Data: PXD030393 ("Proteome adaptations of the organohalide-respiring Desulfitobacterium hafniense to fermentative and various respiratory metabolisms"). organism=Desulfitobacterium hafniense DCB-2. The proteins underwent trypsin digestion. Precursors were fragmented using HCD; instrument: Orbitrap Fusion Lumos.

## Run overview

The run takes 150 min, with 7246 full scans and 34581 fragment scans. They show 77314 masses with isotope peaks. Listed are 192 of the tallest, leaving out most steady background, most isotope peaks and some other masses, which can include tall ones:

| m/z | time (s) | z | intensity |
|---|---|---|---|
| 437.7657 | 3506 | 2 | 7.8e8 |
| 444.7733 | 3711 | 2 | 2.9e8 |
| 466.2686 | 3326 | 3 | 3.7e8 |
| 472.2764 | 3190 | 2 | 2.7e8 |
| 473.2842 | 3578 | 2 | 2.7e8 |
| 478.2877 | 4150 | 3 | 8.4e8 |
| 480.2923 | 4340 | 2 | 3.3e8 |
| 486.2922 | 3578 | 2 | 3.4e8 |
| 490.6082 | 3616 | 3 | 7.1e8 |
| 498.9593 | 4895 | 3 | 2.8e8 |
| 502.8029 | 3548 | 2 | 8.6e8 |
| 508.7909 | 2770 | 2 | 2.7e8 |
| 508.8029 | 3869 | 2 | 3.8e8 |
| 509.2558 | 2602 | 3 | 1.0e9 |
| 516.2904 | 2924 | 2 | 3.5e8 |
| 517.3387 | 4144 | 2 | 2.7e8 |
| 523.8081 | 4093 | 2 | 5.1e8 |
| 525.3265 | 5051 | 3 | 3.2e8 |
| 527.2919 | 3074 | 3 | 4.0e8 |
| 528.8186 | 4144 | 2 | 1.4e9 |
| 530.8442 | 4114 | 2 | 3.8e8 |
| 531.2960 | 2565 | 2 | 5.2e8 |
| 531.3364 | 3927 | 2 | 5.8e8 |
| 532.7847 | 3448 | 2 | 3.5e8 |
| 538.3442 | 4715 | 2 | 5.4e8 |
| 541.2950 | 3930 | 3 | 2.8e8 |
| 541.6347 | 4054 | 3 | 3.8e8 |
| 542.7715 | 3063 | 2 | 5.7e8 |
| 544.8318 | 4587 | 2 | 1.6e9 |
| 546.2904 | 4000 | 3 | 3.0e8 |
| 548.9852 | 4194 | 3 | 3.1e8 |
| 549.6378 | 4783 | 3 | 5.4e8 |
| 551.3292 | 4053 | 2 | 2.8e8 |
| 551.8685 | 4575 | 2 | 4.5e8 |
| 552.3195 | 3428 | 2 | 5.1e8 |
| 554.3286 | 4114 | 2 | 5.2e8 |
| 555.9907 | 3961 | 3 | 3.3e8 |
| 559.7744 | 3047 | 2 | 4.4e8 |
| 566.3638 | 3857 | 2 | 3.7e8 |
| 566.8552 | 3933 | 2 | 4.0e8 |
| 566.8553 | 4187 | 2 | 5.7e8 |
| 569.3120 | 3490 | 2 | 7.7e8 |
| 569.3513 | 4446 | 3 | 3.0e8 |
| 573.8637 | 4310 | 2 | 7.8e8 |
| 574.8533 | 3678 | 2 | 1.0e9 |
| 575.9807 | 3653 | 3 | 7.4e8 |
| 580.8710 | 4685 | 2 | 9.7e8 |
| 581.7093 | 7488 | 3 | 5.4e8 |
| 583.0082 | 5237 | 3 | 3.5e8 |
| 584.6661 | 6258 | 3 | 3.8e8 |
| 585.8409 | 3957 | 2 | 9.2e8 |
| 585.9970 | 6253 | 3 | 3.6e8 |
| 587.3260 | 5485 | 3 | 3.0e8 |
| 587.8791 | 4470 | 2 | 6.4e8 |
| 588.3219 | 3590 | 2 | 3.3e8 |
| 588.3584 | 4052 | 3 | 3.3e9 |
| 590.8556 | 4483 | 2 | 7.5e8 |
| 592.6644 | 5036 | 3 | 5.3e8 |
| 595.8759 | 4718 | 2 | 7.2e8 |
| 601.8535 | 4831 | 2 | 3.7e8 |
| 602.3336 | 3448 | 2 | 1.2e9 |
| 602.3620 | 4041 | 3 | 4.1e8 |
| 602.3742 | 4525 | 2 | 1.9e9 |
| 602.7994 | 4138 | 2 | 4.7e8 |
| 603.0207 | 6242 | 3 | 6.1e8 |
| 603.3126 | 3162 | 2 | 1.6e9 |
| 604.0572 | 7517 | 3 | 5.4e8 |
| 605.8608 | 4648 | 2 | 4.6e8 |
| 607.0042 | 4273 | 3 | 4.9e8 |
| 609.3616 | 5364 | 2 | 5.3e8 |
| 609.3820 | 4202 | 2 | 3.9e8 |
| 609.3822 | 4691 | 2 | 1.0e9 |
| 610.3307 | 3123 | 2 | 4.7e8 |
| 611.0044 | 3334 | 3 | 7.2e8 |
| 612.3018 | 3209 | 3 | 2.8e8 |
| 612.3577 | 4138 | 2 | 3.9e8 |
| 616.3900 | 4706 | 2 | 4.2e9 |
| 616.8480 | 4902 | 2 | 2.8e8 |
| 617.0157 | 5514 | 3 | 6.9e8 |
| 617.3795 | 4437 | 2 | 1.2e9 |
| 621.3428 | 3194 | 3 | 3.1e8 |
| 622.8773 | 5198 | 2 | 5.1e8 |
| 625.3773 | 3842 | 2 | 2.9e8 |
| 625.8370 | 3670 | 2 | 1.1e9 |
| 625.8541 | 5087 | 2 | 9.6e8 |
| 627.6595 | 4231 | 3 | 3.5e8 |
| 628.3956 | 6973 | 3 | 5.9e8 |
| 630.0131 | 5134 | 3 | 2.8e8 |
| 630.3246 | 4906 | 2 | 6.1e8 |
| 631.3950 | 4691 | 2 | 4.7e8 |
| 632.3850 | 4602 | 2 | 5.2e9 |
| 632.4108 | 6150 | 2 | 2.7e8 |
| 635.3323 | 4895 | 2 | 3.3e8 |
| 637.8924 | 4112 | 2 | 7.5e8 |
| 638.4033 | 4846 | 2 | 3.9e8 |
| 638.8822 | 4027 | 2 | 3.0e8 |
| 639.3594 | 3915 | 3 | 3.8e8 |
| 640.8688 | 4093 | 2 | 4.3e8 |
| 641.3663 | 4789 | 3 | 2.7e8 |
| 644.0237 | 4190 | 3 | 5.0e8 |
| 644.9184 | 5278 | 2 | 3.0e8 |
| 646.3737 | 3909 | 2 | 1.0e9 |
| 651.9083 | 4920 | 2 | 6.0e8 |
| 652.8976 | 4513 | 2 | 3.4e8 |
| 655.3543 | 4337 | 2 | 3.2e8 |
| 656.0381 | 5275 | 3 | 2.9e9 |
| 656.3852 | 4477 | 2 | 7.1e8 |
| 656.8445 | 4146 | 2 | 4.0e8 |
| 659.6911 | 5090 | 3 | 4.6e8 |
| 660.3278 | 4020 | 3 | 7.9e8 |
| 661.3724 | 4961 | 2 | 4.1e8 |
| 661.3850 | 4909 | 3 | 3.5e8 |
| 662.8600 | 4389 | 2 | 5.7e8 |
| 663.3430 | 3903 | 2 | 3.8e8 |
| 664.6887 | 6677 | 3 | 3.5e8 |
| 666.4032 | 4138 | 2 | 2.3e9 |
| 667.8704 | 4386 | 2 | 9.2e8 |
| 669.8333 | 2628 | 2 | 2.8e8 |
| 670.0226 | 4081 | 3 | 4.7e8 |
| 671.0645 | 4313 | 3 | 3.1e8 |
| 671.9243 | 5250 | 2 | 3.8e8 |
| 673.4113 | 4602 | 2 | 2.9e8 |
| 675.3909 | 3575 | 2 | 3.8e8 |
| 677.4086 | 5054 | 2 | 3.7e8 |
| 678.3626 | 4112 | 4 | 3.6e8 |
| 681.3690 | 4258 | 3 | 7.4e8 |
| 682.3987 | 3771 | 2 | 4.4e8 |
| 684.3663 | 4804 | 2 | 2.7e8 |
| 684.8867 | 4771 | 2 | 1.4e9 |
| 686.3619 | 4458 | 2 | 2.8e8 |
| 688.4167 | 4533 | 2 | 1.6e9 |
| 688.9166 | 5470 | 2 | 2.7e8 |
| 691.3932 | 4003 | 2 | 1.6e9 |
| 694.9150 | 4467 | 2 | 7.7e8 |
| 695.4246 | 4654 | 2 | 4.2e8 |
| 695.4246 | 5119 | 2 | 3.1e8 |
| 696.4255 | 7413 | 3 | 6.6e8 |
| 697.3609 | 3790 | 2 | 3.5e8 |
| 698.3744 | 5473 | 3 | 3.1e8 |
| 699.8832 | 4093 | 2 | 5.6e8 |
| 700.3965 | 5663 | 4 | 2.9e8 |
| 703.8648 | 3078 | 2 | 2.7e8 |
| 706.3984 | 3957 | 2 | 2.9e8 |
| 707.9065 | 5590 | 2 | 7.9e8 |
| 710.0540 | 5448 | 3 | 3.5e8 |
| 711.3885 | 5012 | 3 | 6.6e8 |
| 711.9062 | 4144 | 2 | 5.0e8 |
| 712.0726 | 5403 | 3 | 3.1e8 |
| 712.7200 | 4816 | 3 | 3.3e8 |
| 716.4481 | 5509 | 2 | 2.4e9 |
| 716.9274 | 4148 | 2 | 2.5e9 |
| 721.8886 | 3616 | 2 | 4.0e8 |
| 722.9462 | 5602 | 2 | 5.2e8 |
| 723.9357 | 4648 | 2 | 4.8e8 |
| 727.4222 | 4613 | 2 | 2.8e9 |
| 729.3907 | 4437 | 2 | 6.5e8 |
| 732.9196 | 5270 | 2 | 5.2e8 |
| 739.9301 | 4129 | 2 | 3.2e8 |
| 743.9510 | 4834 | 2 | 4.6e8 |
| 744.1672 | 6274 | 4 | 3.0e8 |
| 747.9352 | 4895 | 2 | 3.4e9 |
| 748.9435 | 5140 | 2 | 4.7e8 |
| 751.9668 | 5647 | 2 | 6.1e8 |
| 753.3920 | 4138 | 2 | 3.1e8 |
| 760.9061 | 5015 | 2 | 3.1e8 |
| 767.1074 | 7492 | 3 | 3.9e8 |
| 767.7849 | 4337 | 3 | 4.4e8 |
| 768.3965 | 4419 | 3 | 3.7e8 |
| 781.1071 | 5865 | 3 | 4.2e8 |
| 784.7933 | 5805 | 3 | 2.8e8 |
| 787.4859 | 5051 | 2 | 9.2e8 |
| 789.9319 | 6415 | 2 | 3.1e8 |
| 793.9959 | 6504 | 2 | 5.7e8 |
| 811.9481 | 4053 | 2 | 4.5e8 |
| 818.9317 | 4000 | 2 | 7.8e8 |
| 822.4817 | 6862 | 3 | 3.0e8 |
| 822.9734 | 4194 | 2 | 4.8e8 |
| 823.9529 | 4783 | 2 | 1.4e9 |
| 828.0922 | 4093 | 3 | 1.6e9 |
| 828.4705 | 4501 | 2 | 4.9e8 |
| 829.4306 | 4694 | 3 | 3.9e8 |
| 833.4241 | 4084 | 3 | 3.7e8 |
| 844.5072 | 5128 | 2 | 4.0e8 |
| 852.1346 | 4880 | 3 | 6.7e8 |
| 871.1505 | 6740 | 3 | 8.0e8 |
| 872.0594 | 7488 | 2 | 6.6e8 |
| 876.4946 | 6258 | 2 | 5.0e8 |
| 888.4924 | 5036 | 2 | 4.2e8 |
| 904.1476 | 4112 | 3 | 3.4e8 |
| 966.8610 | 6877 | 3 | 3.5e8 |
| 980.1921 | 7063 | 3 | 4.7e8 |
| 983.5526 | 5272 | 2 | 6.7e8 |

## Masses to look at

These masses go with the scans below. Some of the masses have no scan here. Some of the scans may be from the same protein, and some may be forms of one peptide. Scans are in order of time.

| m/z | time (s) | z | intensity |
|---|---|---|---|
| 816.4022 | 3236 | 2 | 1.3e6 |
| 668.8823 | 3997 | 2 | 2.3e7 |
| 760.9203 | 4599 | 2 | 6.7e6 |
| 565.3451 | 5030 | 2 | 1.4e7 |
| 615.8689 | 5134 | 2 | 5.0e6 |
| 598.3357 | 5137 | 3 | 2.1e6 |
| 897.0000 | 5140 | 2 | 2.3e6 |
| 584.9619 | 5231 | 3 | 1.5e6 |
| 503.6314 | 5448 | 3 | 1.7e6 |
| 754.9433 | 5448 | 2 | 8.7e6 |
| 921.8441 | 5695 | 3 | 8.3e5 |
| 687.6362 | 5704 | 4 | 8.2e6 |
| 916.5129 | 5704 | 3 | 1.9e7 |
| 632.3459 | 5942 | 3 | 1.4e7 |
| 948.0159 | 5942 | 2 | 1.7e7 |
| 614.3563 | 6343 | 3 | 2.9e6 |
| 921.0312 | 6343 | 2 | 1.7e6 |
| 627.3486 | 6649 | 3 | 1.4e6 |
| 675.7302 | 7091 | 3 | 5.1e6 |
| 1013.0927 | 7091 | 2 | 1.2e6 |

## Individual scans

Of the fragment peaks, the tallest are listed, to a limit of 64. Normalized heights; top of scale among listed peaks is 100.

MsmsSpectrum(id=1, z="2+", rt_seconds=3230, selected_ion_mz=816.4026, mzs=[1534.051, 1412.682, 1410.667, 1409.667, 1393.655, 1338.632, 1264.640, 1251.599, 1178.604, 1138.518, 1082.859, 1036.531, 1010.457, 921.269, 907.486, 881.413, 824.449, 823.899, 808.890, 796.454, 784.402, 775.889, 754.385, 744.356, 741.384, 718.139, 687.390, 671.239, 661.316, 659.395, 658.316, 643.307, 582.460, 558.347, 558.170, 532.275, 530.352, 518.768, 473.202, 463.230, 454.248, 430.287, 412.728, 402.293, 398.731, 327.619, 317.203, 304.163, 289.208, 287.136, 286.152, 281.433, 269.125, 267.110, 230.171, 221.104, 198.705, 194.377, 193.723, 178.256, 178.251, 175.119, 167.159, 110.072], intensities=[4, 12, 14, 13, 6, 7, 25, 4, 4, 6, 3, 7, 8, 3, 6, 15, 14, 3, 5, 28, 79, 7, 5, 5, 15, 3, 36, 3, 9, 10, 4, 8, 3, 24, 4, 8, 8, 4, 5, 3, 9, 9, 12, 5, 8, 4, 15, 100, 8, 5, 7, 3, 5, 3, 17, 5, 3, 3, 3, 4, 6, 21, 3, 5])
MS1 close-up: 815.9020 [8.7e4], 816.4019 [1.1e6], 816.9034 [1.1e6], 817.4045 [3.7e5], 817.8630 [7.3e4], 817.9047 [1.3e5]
Suggested sequence: (tmt)-SLQEHM(ox)ELDER - 0.99
Protein: Shikimate dehydrogenase (NADP(+)) (aroE, B8FQ94)
Peak annotations:
110.072 H immonium
175.119 y1
230.171 intact tag
267.110 int EH
286.152 y2-18
287.136 y2-17
289.208 a1
304.163 y2
317.203 b1
402.293 a2
412.728 b5(2+)
430.287 b2
530.352 a3
532.275 y4
558.347 b3
643.307 y5-18
659.395 a4
661.316 y5
687.390 b4
744.356 y6-64
784.402 precursor-64(2+)
796.454 a5
824.449 b5
881.413 y7-64
907.486 b6-64
1010.457 y8-64
1036.531 b7-64
1138.518 y9-64
1251.599 y10-64
1264.640 b9-64

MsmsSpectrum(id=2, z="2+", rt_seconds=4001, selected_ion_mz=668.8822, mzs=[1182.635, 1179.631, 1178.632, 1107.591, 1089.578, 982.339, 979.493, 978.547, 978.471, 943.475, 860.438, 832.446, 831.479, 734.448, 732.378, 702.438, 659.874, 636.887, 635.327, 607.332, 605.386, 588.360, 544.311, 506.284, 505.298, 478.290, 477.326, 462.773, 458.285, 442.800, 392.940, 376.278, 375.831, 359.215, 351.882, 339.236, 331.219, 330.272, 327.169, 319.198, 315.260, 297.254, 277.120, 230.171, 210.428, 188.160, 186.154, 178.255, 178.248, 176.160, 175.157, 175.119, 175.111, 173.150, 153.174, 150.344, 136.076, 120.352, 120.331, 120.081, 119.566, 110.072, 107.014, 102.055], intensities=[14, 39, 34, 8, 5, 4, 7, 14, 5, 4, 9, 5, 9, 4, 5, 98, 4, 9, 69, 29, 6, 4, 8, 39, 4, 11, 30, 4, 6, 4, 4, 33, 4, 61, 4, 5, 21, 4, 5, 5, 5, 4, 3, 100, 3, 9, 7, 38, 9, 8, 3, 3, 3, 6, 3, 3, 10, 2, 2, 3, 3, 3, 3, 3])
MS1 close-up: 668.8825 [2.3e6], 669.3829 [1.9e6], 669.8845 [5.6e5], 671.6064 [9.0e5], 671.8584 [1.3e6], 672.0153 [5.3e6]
Suggested sequence: (tmt)-EFEPQTK(tmt) - 0.99
Protein: ABC transporter related (Dhaf_3220, B8G1I7)
Peak annotations:
102.055 E immonium
120.081 F immonium
230.171 intact tag
277.120 int FE
327.169 int PQT
331.219 a1
359.215 b1
376.278 y1
477.326 y2
478.290 a2
506.284 b2
588.360 y3-17
605.386 y3
607.332 a3
635.327 b3
659.874 precursor-18(2+)
702.438 y4
732.378 b4
831.479 y5
832.446 a5
860.438 b5
943.475 b6-18
978.547 y6

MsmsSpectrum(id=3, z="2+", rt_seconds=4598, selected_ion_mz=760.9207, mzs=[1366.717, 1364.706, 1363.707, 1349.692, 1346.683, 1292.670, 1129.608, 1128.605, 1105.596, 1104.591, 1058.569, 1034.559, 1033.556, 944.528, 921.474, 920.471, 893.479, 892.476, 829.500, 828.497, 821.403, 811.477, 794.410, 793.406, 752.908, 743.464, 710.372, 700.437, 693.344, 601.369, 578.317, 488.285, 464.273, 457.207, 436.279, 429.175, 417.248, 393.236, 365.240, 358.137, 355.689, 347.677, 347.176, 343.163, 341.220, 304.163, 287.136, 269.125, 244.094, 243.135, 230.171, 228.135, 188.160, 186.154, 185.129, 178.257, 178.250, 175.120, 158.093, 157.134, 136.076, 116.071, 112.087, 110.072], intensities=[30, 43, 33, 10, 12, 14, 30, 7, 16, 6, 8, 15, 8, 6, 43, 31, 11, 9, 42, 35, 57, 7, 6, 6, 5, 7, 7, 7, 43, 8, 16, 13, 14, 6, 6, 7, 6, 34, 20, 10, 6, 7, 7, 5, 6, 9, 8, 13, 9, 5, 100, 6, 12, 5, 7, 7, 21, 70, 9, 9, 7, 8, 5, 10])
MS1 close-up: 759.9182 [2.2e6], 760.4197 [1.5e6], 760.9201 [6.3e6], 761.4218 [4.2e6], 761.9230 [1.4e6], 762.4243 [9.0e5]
Suggested sequence: (tmt)-YANDQVIAIER - 0.99
Protein: Transcriptional regulator, GntR family (Dhaf_0194, B8FZH9)
Peak annotations:
112.087 R-17 immonium
136.076 Y immonium
157.134 int IA-28
158.093 y1-17
175.120 y1
185.129 int IA
228.135 int QV
230.171 intact tag
243.135 int IE
244.094 int DQ
287.136 y2-17
304.163 y2
341.220 int QVI
343.163 int DQV
358.137 int NDQ
365.240 a1
393.236 b1
417.248 y3
429.175 int ANDQ
436.279 a2
457.207 int NDQV
464.273 b2
488.285 y4
578.317 b3
601.369 y5
693.344 b4
700.437 y6
793.406 a5
794.410 a5 isotope
811.477 y7-17
821.403 b5
828.497 y7
892.476 a6
920.471 b6
1033.556 b7
1104.591 b8
1128.605 y10

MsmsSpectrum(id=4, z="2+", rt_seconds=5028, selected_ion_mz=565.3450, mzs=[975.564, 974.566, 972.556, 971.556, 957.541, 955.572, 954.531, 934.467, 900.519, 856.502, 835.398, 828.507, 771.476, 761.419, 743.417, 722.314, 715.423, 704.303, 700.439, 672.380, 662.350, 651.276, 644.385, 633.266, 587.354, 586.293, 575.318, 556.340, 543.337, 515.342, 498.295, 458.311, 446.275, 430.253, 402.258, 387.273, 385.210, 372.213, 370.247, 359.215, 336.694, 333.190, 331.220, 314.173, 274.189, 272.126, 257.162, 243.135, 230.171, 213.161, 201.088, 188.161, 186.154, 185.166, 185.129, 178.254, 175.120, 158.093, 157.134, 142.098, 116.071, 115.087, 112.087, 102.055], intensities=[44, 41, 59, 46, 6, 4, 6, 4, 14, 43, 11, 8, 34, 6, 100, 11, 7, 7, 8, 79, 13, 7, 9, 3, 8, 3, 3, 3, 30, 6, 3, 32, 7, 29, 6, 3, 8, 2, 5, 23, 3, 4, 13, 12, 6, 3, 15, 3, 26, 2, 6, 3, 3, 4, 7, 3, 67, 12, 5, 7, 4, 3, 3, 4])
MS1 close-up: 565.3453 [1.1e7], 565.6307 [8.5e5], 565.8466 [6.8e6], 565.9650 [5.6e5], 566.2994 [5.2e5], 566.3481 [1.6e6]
Suggested sequence: (tmt)-EAIEALVR - 0.99
Protein: Transcriptional regulator, GntR family (Dhaf_0194, B8FZH9)
Peak annotations:
102.055 E immonium
112.087 R-17 immonium
157.134 int AI-28
158.093 y1-17
175.120 y1
185.129 int AI
185.166 int LV-28
201.088 int EA
213.161 int LV
230.171 intact tag
243.135 int IE
257.162 y2-17
274.189 y2
314.173 int AIE
331.220 a1
359.215 b1
370.247 y3-17
385.210 int AIEA
387.273 y3
402.258 a2
430.253 b2
458.311 y4
515.342 a3
543.337 b3
556.340 precursor-18(2+)
587.354 y5
644.385 a4
672.380 b4
700.439 y6
715.423 a5
743.417 b5
771.476 y7
828.507 a6
856.502 b6
955.572 b7

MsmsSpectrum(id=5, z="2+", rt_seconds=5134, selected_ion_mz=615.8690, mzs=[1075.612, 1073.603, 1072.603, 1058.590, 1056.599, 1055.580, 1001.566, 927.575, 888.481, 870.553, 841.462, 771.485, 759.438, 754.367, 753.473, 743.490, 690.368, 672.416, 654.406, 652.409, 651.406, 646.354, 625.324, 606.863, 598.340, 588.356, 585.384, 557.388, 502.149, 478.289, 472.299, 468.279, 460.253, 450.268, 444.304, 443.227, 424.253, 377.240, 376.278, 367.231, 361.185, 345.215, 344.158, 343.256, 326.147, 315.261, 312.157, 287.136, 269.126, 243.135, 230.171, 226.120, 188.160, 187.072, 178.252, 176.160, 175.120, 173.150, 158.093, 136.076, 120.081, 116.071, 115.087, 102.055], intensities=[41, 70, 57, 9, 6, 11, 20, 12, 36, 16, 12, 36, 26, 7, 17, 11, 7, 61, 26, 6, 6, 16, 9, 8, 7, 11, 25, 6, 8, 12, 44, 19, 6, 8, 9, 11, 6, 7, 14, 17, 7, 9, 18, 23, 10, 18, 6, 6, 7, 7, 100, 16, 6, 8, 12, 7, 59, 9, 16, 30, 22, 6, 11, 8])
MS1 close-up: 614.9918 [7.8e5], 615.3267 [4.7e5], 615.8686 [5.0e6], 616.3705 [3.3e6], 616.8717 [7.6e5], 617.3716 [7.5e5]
Suggested sequence: (tmt)-LEISVVGER - 0.99
Protein: OsmC family protein (Dhaf_2780, B8FX85)
Peak annotations:
102.055 E immonium
158.093 y1-17
175.120 y1
187.072 int GE
230.171 intact tag
243.135 int EI
287.136 y2-17
315.261 a1
343.256 b1
344.158 y3-17
361.185 y3
443.227 y4-17
444.304 a2
460.253 y4
472.299 b2
557.388 a3
585.384 b3
606.863 precursor-18(2+)
646.354 y6
654.406 b4-18
672.416 b4
743.490 a5
753.473 b5-18
759.438 y7
771.485 b5
870.553 b6
888.481 y8
927.575 b7

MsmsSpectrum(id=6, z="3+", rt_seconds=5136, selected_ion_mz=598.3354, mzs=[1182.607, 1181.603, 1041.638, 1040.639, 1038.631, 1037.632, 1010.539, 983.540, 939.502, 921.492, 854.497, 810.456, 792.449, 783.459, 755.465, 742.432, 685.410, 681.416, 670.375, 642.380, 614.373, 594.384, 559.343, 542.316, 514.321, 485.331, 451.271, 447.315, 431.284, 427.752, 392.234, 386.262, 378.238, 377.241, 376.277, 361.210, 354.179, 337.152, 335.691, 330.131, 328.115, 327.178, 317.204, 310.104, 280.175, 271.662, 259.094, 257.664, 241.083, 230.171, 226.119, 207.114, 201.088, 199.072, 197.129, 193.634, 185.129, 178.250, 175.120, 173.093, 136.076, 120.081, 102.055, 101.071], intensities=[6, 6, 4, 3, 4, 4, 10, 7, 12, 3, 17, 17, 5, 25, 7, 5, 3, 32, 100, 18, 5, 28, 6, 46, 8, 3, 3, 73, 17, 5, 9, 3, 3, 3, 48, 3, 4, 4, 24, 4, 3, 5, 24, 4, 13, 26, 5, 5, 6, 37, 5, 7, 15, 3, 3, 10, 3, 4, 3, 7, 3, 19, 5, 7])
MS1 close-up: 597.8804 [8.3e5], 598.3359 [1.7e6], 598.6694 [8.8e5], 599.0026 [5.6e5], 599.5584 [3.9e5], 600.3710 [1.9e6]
Suggested sequence: (tmt)-SPQQIAEESFAK(tmt) - 0.99
Protein: Prokaryotic membrane lipoprotein lipid attachment site profile (Dhaf_3681, B8FR11)
Peak annotations:
101.071 Q immonium
102.055 E immonium
120.081 F immonium
173.093 int AE-28
185.129 int IA
201.088 int AE
226.119 int PQ
230.171 intact tag
241.083 int EE-18
259.094 int EE
317.204 b1
330.131 int AEE
354.179 int PQQ
376.277 y1
386.262 a2
447.315 y2
514.321 a3
542.316 b3
594.384 y3
642.380 a4
670.375 b4
681.416 y4
755.465 a5
783.459 b5
792.449 y5-18
810.456 y5
854.497 b6
921.492 y6-18
939.502 y6
983.540 b7
1010.539 y7
1181.603 b9-18
1182.607 b9-18 isotope

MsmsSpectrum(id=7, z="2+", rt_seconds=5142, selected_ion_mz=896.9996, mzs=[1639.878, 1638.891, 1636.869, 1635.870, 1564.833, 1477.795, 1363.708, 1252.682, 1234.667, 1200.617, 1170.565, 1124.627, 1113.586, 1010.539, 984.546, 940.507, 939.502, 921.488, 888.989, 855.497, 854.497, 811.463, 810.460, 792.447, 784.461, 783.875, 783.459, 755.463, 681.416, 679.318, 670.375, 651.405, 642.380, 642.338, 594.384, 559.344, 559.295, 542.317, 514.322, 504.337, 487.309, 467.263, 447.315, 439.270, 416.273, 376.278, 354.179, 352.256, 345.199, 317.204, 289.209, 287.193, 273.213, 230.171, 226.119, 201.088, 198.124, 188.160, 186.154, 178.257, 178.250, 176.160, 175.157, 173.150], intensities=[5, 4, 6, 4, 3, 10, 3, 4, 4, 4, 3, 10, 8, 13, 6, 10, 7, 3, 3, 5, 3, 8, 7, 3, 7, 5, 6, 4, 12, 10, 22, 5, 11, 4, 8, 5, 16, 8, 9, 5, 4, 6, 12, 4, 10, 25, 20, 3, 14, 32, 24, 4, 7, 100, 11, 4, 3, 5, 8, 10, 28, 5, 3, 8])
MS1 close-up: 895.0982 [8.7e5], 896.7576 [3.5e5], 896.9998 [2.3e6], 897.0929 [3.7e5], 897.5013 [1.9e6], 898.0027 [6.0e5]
Same neutral mass as scan 6, at another charge and at about the same time. Shared peaks include that scan's b6, y1, y2, y3, y4, y5, y6 and y7.
Suggested sequence: (tmt)-SPQQIAEESFAK(tmt) - 0.99
Protein: Prokaryotic membrane lipoprotein lipid attachment site profile (Dhaf_3681, B8FR11)
Peak annotations:
230.171 intact tag
289.209 a1
317.204 b1
354.179 int PQQ
376.278 y1
447.315 y2
467.263 int PQQI
514.322 a3
542.317 b3
594.384 y3
642.380 a4
670.375 b4
681.416 y4
755.463 a5
783.459 b5
792.447 y5-18
810.460 y5
854.497 b6
921.488 y6-18
939.502 y6
1010.539 y7
1234.667 y9-17

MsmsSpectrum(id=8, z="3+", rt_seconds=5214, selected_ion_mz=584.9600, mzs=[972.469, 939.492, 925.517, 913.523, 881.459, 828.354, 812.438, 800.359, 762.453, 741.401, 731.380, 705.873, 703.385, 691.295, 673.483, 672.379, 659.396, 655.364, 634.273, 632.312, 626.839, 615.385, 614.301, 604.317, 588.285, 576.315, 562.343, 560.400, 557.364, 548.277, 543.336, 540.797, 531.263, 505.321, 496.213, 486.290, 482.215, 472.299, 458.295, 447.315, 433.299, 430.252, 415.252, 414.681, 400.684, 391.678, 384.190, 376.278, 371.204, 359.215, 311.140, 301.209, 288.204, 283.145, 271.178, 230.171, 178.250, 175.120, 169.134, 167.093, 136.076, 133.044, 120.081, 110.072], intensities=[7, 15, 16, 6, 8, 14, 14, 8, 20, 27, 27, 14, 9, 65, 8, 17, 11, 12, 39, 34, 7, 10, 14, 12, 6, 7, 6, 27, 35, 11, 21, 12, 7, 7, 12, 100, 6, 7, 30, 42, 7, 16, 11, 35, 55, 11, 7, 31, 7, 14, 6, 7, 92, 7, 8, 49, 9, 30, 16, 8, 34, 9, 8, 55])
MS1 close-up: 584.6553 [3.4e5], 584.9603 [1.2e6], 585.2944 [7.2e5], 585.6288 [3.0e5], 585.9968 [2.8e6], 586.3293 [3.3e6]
Suggested sequence: (tmt)-EC(cam)N(deam)GHYFLVDIR - 0.99
Protein: Rhodanese domain protein (Dhaf_1508, B8FP35)
Peak annotations:
110.072 H immonium
120.081 F immonium
133.044 C(cam) immonium
136.076 Y immonium
175.120 y1
230.171 intact tag
271.178 y2-17
288.204 y2
359.215 b1
414.681 b5(2+)
496.213 b6(2+)
615.385 y5
634.273 b3
691.295 b4
762.453 y6
800.359 a5
828.354 b5
925.517 y7

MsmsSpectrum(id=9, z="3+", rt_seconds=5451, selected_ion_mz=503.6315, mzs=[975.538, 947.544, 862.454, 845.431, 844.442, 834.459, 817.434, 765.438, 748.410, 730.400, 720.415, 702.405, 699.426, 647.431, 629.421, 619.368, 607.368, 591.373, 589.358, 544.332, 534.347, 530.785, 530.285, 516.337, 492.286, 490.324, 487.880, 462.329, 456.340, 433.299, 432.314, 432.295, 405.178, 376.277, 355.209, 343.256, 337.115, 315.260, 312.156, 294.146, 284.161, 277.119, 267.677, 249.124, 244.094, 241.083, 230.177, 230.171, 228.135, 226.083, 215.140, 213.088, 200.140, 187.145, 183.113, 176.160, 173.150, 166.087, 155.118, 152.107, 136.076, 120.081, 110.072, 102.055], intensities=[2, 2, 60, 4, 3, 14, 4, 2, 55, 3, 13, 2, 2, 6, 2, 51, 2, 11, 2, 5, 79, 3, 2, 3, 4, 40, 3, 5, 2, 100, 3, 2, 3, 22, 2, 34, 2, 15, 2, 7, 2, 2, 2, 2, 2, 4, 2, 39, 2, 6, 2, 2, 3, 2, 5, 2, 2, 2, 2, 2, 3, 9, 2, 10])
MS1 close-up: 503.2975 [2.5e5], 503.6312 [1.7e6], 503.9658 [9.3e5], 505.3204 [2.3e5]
Suggested sequence: (tmt)-IFEENLTGK(tmt) - 0.99
Protein: Transcriptional regulator, GntR family (Dhaf_0194, B8FZH9)
Peak annotations:
102.055 E immonium
120.081 F immonium
187.145 int LT-28
200.140 int NL-28
215.140 int LT
226.083 int EN-18
228.135 int NL
230.171 intact tag
244.094 int EN
249.124 int FE-28
267.677 y3(2+)
277.119 int FE
315.260 a1
343.256 b1
376.277 y1
433.299 y2
462.329 a2
490.324 b2
516.337 y3-18
534.347 y3
591.373 a3
619.368 b3
629.421 y4-18
647.431 y4
720.415 a4
730.400 b4-18
748.410 b4
834.459 a5
844.442 b5-18
845.431 b5-17
862.454 b5
947.544 a6
975.538 b6

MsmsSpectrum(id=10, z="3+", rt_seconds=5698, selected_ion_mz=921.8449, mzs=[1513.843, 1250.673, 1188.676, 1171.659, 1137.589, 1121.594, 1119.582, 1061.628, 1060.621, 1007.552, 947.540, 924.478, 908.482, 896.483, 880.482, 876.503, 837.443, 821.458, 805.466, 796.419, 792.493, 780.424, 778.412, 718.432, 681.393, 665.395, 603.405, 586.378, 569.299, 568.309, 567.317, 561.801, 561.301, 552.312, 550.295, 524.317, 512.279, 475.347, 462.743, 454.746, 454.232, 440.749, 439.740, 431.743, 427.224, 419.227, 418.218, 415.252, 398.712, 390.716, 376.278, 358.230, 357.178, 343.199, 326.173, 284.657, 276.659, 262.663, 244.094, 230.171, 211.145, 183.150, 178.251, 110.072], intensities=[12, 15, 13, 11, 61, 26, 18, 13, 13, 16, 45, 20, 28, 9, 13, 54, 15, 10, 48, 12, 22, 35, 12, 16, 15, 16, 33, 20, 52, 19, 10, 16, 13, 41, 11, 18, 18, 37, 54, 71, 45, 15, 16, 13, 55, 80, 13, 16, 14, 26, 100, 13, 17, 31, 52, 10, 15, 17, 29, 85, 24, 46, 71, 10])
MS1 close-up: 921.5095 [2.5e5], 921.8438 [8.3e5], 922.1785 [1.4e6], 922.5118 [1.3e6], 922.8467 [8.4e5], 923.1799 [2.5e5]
Suggested sequence: (tmt)-QGH(ox)LDGAVNIPLDQLAASDQVK(tmt) - 0.35
Protein: Rhodanese domain protein (Dhaf_1508, B8FP35), if the peptide is right
Peak annotations:
110.072 H immonium
183.150 int IP-28
211.145 int IP
230.171 intact tag
244.094 int DQ
284.657 b3(2+)
326.173 int PLD
343.199 int LAAS
357.178 int LDQ
358.230 b1
376.278 y1
398.712 b5(2+)
415.252 b2
418.218 b6-18(2+)
427.224 b6(2+)
454.232 b7-17(2+)
462.743 b7(2+)
475.347 y2
512.279 b8(2+)
550.295 b3-18
567.317 int PLDQL
568.309 b3
569.299 b9(2+)
586.378 y3-17
603.405 y3
681.393 b4
718.432 y4
778.412 b5-18
796.419 b5
805.466 y5
876.503 y6
896.483 a7
924.478 b7
947.540 y7
1060.621 y8
1061.628 y8 isotope
1119.582 b9-18
1137.589 b9
1171.659 y9-17
1188.676 y9
1250.673 b10
1513.843 y12

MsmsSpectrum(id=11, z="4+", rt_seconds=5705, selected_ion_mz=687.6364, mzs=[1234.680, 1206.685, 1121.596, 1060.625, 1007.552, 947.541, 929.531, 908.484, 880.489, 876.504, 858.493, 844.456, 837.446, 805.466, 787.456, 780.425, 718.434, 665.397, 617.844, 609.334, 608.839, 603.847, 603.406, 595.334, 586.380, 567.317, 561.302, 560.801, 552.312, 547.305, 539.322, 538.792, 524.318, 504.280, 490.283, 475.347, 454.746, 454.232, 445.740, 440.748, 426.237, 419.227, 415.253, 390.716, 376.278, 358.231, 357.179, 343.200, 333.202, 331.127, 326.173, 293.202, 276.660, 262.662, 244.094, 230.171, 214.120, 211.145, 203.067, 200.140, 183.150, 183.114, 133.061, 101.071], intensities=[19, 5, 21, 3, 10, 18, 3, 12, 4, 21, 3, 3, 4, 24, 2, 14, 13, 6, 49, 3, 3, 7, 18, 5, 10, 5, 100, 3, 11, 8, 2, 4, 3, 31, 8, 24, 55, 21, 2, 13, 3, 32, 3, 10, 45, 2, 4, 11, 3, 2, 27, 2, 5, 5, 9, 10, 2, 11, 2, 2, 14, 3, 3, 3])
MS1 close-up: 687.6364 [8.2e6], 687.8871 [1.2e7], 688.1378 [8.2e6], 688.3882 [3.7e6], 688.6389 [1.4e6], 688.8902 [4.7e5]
Suggested sequence: (tmt)-QGHLDGAVNIPLDQLAASDQVK(tmt) - 0.99
Protein: Rhodanese domain protein (Dhaf_1508, B8FP35)
Peak annotations:
101.071 Q immonium
183.150 int IP-28
203.067 int SD
211.145 int IP
214.120 int VN
230.171 intact tag
244.094 int DQ
276.660 b3(2+)
326.173 int PLD
331.127 int SDQ
333.202 b4(2+)
343.200 int LAAS
357.179 int LDQ
358.231 b1
376.278 y1
390.716 b5(2+)
415.253 b2
419.227 b6(2+)
445.740 b7-18(2+)
454.232 int PLDQ
454.746 b7(2+)
475.347 y2
504.280 b8(2+)
524.318 a3
552.312 b3
561.302 b9(2+)
567.317 int PLDQL
586.380 y3-17
603.406 y3
608.839 b10-18(2+)
609.334 b10-17(2+)
617.844 b10(2+)
665.397 b4
718.434 y4
780.425 b5
787.456 y5-18
805.466 y5
837.446 b6
844.456 b14(2+)
858.493 y6-18
876.504 y6
880.489 a7
908.484 b7
929.531 y7-18
947.541 y7
1007.552 b8
1060.625 y8
1121.596 b9
1206.685 a10
1234.680 b10

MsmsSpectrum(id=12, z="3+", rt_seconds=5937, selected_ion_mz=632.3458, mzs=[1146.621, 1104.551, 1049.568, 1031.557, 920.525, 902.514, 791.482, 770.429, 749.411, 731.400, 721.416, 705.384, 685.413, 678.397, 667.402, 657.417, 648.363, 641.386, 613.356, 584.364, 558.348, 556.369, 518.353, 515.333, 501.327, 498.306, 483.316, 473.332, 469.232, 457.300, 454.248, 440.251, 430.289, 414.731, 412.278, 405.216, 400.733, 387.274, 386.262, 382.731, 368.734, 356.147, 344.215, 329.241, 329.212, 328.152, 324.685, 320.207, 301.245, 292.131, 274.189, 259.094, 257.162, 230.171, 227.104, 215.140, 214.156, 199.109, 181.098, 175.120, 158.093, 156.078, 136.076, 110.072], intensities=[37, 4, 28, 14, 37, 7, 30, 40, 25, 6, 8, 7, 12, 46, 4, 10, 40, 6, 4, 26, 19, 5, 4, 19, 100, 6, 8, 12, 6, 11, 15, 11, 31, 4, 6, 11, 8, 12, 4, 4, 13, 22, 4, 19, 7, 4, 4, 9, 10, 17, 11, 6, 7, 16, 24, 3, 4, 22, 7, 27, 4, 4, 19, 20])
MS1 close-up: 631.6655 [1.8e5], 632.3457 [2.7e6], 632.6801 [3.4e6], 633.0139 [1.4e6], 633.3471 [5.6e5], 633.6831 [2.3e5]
Suggested sequence: (tmt)-VTAM(ox)TPEELYQIVR - 0.99
Protein: Rhodanese domain protein (Dhaf_1508, B8FP35)
Peak annotations:
136.076 Y immonium
158.093 y1-17
175.120 y1
181.098 int TP-18
199.109 int TP
227.104 int PE
230.171 intact tag
257.162 y2-17
259.094 int EE
274.189 y2
292.131 int YQ
301.245 a1
328.152 int TPE
329.241 b1
356.147 int PEE
387.274 y3
405.216 int LYQ
412.278 b2-18
430.289 b2
469.232 int PEEL
473.332 a3
483.316 b3-18
498.306 y4-17
501.327 b3
515.333 y4
584.364 b4-64
648.363 b4
678.397 y5
685.413 b5-64
721.416 a5
731.400 b5-18
749.411 b5
791.482 y6
902.514 y7-18
920.525 y7
1031.557 y8-18
1049.568 y8
1104.551 b8
1146.621 y9

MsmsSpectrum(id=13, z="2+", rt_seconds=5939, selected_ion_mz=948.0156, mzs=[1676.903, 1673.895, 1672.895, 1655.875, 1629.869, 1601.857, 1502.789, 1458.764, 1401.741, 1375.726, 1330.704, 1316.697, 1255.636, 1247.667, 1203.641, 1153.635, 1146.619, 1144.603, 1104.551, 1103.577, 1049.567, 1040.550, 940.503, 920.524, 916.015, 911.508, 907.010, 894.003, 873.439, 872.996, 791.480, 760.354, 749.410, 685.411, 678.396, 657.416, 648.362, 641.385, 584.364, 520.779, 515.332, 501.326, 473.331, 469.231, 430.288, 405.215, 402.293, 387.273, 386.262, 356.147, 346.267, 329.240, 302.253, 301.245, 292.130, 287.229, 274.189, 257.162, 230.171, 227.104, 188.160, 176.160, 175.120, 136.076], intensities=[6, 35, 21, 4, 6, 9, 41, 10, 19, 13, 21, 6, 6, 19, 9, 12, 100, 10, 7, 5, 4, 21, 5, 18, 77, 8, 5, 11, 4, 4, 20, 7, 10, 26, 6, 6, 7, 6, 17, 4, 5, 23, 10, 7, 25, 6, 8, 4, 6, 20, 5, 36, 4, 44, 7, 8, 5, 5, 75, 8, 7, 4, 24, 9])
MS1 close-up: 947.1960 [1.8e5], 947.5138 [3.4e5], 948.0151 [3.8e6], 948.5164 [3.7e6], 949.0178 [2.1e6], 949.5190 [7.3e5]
The same neutral mass as scan 12, in a different charge state and at about the same time. Recurring here: that scan's y2, y3, y4, y5, y6, y7, y8 and y9.
Suggested sequence: (tmt)-VTAM(ox)TPEELYQIVR - 0.99
Protein: Rhodanese domain protein (Dhaf_1508, B8FP35)
Peak annotations:
136.076 Y immonium
175.120 y1
230.171 intact tag
257.162 y2-17
274.189 y2
301.245 a1
329.240 b1
356.147 int PEE
387.273 y3
402.293 a2
405.215 int LYQ
430.288 b2
469.231 int PEEL
473.331 a3
501.326 b3
515.332 y4
584.364 b4-64
648.362 b4
678.396 y5
685.411 b5-64
749.410 b5
760.354 int PEELYQ
791.480 y6
911.508 b7-64
916.015 precursor-64(2+)
920.524 y7
1040.550 b8-64
1049.567 y8
1104.551 b8
1146.619 y9
1153.635 b9-64
1247.667 y10
1316.697 b10-64
1330.704 y11-64
1401.741 y12-64
1502.789 y13-64

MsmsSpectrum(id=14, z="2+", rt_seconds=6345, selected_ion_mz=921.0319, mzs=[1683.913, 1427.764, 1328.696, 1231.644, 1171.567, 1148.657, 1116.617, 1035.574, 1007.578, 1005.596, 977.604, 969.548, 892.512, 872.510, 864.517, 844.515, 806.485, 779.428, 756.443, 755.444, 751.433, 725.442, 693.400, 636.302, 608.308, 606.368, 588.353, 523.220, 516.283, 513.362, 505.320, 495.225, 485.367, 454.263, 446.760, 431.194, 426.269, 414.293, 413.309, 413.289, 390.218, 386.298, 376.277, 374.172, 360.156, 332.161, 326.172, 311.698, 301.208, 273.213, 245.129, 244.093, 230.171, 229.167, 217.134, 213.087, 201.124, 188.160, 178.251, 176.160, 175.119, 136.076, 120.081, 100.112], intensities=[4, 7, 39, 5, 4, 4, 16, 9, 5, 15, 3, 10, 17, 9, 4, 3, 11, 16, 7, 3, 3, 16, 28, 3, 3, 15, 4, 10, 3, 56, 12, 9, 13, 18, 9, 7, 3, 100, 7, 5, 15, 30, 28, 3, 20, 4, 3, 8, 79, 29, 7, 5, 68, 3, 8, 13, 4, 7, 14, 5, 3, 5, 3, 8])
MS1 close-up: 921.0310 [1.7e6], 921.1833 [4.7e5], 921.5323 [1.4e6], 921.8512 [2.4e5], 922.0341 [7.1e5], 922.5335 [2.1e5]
Suggested sequence: (tmt)-AIVPDFYLSTEK(tmt) - 0.99
Protein: Homoserine kinase (thrB, B8FU92)
Peak annotations:
120.081 F immonium
136.076 Y immonium
201.124 int LS
213.087 int PD
230.171 intact tag
273.213 a1
301.208 b1
360.156 int PDF
376.277 y1
386.298 a2
414.293 b2
485.367 a3
505.320 y2
513.362 b3
523.220 int PDFY
588.353 y3-18
606.368 y3
636.302 int PDFYL
693.400 y4
725.442 b5
806.485 y5
844.515 a6
872.510 b6
969.548 y6
1007.578 a7
1035.574 b7
1116.617 y7
1148.657 b8
1231.644 y8
1328.696 y9
1427.764 y10

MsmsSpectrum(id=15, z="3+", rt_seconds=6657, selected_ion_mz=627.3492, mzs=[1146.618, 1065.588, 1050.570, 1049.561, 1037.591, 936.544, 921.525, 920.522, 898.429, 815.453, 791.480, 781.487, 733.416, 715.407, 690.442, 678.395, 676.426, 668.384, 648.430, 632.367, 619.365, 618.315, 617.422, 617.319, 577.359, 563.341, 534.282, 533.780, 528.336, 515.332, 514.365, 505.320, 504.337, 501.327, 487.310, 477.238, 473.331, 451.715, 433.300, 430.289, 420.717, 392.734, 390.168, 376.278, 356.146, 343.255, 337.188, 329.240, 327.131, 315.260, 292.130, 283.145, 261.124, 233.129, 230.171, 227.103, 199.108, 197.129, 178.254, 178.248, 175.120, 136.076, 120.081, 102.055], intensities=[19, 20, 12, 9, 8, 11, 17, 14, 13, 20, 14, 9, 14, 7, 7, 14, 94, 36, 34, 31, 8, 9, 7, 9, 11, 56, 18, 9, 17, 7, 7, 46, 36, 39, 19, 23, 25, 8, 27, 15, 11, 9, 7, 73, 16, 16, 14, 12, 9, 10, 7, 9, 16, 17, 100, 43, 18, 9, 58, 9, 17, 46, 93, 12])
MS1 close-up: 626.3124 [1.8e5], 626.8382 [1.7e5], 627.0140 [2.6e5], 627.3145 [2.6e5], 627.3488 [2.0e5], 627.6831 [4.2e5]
Suggested sequence: (tmt)-VTAMTPEELYQIVR isolated at M+1 - 0.99
Protein: Rhodanese domain protein (Dhaf_1508, B8FP35)
Peak annotations:
102.055 E immonium
136.076 Y immonium
175.120 y1
230.171 intact tag
329.240 b1
430.289 b2
473.331 a3
501.327 b3
515.332 y4
632.367 b4
678.395 y5
715.407 b5-18
733.416 b5
791.480 y6
920.522 y7
921.525 y7 isotope
1049.561 y8
1050.570 y8 isotope
1146.618 y9

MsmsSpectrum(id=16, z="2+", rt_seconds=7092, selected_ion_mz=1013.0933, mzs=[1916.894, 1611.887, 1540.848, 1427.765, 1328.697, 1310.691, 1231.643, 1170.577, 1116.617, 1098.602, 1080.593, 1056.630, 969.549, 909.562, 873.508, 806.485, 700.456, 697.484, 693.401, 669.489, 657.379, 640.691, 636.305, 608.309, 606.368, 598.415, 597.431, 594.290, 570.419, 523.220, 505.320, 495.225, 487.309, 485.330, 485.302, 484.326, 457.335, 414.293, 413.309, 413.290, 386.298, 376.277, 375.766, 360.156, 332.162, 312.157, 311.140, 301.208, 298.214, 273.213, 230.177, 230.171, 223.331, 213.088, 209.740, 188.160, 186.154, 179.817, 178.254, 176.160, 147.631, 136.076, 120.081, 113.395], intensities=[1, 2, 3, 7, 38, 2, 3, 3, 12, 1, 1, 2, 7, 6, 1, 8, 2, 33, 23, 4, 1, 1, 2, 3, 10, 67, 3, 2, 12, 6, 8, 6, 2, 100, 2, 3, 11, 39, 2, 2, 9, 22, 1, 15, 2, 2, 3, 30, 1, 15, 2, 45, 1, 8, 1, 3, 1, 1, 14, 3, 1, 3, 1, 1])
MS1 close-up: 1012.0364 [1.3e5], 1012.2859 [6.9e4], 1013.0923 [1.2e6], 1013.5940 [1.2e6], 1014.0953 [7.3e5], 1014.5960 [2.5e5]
Relative to scan 14, this peptide measures about 184.12 Da heavier. Recurring here: that scan's y3, y4, y5, y6, y7, y8, y9 and y10. Moved by the same mass: that scan's b3 to 697.484 (b5 here), b5 to 909.562 (b7 here), b6 to 1056.630 (b8 here).
Suggested sequence: (tmt)-ALAIVPDFYLSTEK(tmt) - 0.99
Protein: Homoserine kinase (thrB, B8FU92)
Peak annotations:
120.081 F immonium
136.076 Y immonium
213.088 int PD
230.171 intact tag
273.213 a1
298.214 int LAI
301.208 b1
311.140 int FY
312.157 int VPD
360.156 int PDF
376.277 y1
386.298 a2
414.293 b2
457.335 a3
485.330 b3
487.309 y2-18
505.320 y2
523.220 int PDFY
570.419 a4
598.415 b4
606.368 y3
636.305 int PDFYL
669.489 a5
693.401 y4
697.484 b5
806.485 y5
909.562 b7
969.549 y6
1056.630 b8
1098.602 y7-18
1116.617 y7
1231.643 y8
1310.691 y9-18
1328.697 y9
1427.765 y10
1540.848 y11
1611.887 y12

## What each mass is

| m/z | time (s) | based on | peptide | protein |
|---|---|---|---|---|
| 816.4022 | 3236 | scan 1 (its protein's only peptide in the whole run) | (tmt)-SLQEHM(ox)ELDER | aroE (rests on one peptide) |
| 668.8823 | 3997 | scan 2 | (tmt)-EFEPQTK(tmt) | ABC transporter related (B8G1I7) |
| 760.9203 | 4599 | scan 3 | (tmt)-YANDQVIAIER | Transcriptional regulator, GntR family (B8FZH9) |
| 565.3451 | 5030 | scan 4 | (tmt)-EAIEALVR | Transcriptional regulator, GntR family (B8FZH9) |
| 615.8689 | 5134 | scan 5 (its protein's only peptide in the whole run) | (tmt)-LEISVVGER | OsmC family protein (B8FX85) (rests on one peptide) |
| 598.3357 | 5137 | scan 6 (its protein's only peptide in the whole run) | (tmt)-SPQQIAEESFAK(tmt) | Prokaryotic membrane lipoprotein lipid attachment site profile (B8FR11) (rests on one peptide) |
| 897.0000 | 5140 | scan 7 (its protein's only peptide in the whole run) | (tmt)-SPQQIAEESFAK(tmt) | Prokaryotic membrane lipoprotein lipid attachment site profile (B8FR11) (rests on one peptide) |
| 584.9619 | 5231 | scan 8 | (tmt)-EC(cam)N(deam)GHYFLVDIR | Rhodanese domain protein (B8FP35) |
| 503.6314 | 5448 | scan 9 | (tmt)-IFEENLTGK(tmt) | Transcriptional regulator, GntR family (B8FZH9) |
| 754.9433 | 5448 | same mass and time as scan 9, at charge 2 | (tmt)-IFEENLTGK(tmt) | Transcriptional regulator, GntR family (B8FZH9) |
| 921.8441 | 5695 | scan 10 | (tmt)-QGH(ox)LDGAVNIPLDQLAASDQVK(tmt) (only a guess) | Rhodanese domain protein (B8FP35), if the peptide is right |
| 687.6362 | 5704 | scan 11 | (tmt)-QGHLDGAVNIPLDQLAASDQVK(tmt) | Rhodanese domain protein (B8FP35) |
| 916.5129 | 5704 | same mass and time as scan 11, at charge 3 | (tmt)-QGHLDGAVNIPLDQLAASDQVK(tmt) | Rhodanese domain protein (B8FP35) |
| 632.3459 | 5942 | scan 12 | (tmt)-VTAM(ox)TPEELYQIVR | Rhodanese domain protein (B8FP35) |
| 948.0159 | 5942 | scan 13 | (tmt)-VTAM(ox)TPEELYQIVR | Rhodanese domain protein (B8FP35) |
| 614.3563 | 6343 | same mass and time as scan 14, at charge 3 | (tmt)-AIVPDFYLSTEK(tmt) | thrB |
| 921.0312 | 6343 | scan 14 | (tmt)-AIVPDFYLSTEK(tmt) | thrB |
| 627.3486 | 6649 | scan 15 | (tmt)-VTAMTPEELYQIVR isolated at M+1 | Rhodanese domain protein (B8FP35) |
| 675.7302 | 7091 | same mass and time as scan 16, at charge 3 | (tmt)-ALAIVPDFYLSTEK(tmt) | thrB |
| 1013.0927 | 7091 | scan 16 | (tmt)-ALAIVPDFYLSTEK(tmt) | thrB |

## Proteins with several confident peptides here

- Scans 3, 4 and 9: 3 peptides of Transcriptional regulator, GntR family (Dhaf_0194, B8FZH9). These scans cover residues 23-31, 51-58 and 132-142 of its 238 residues.
- Scans 8, 11, 12, 13 and 15: 3 peptides of Rhodanese domain protein (Dhaf_1508, B8FP35). These scans cover residues 61-86 and 251-272 of its 352 residues. Scan 10 may belong here too.
- Scans 14 and 16: 2 peptides of Homoserine kinase (thrB, B8FU92). These scans cover residues 162-175 of its 297 residues.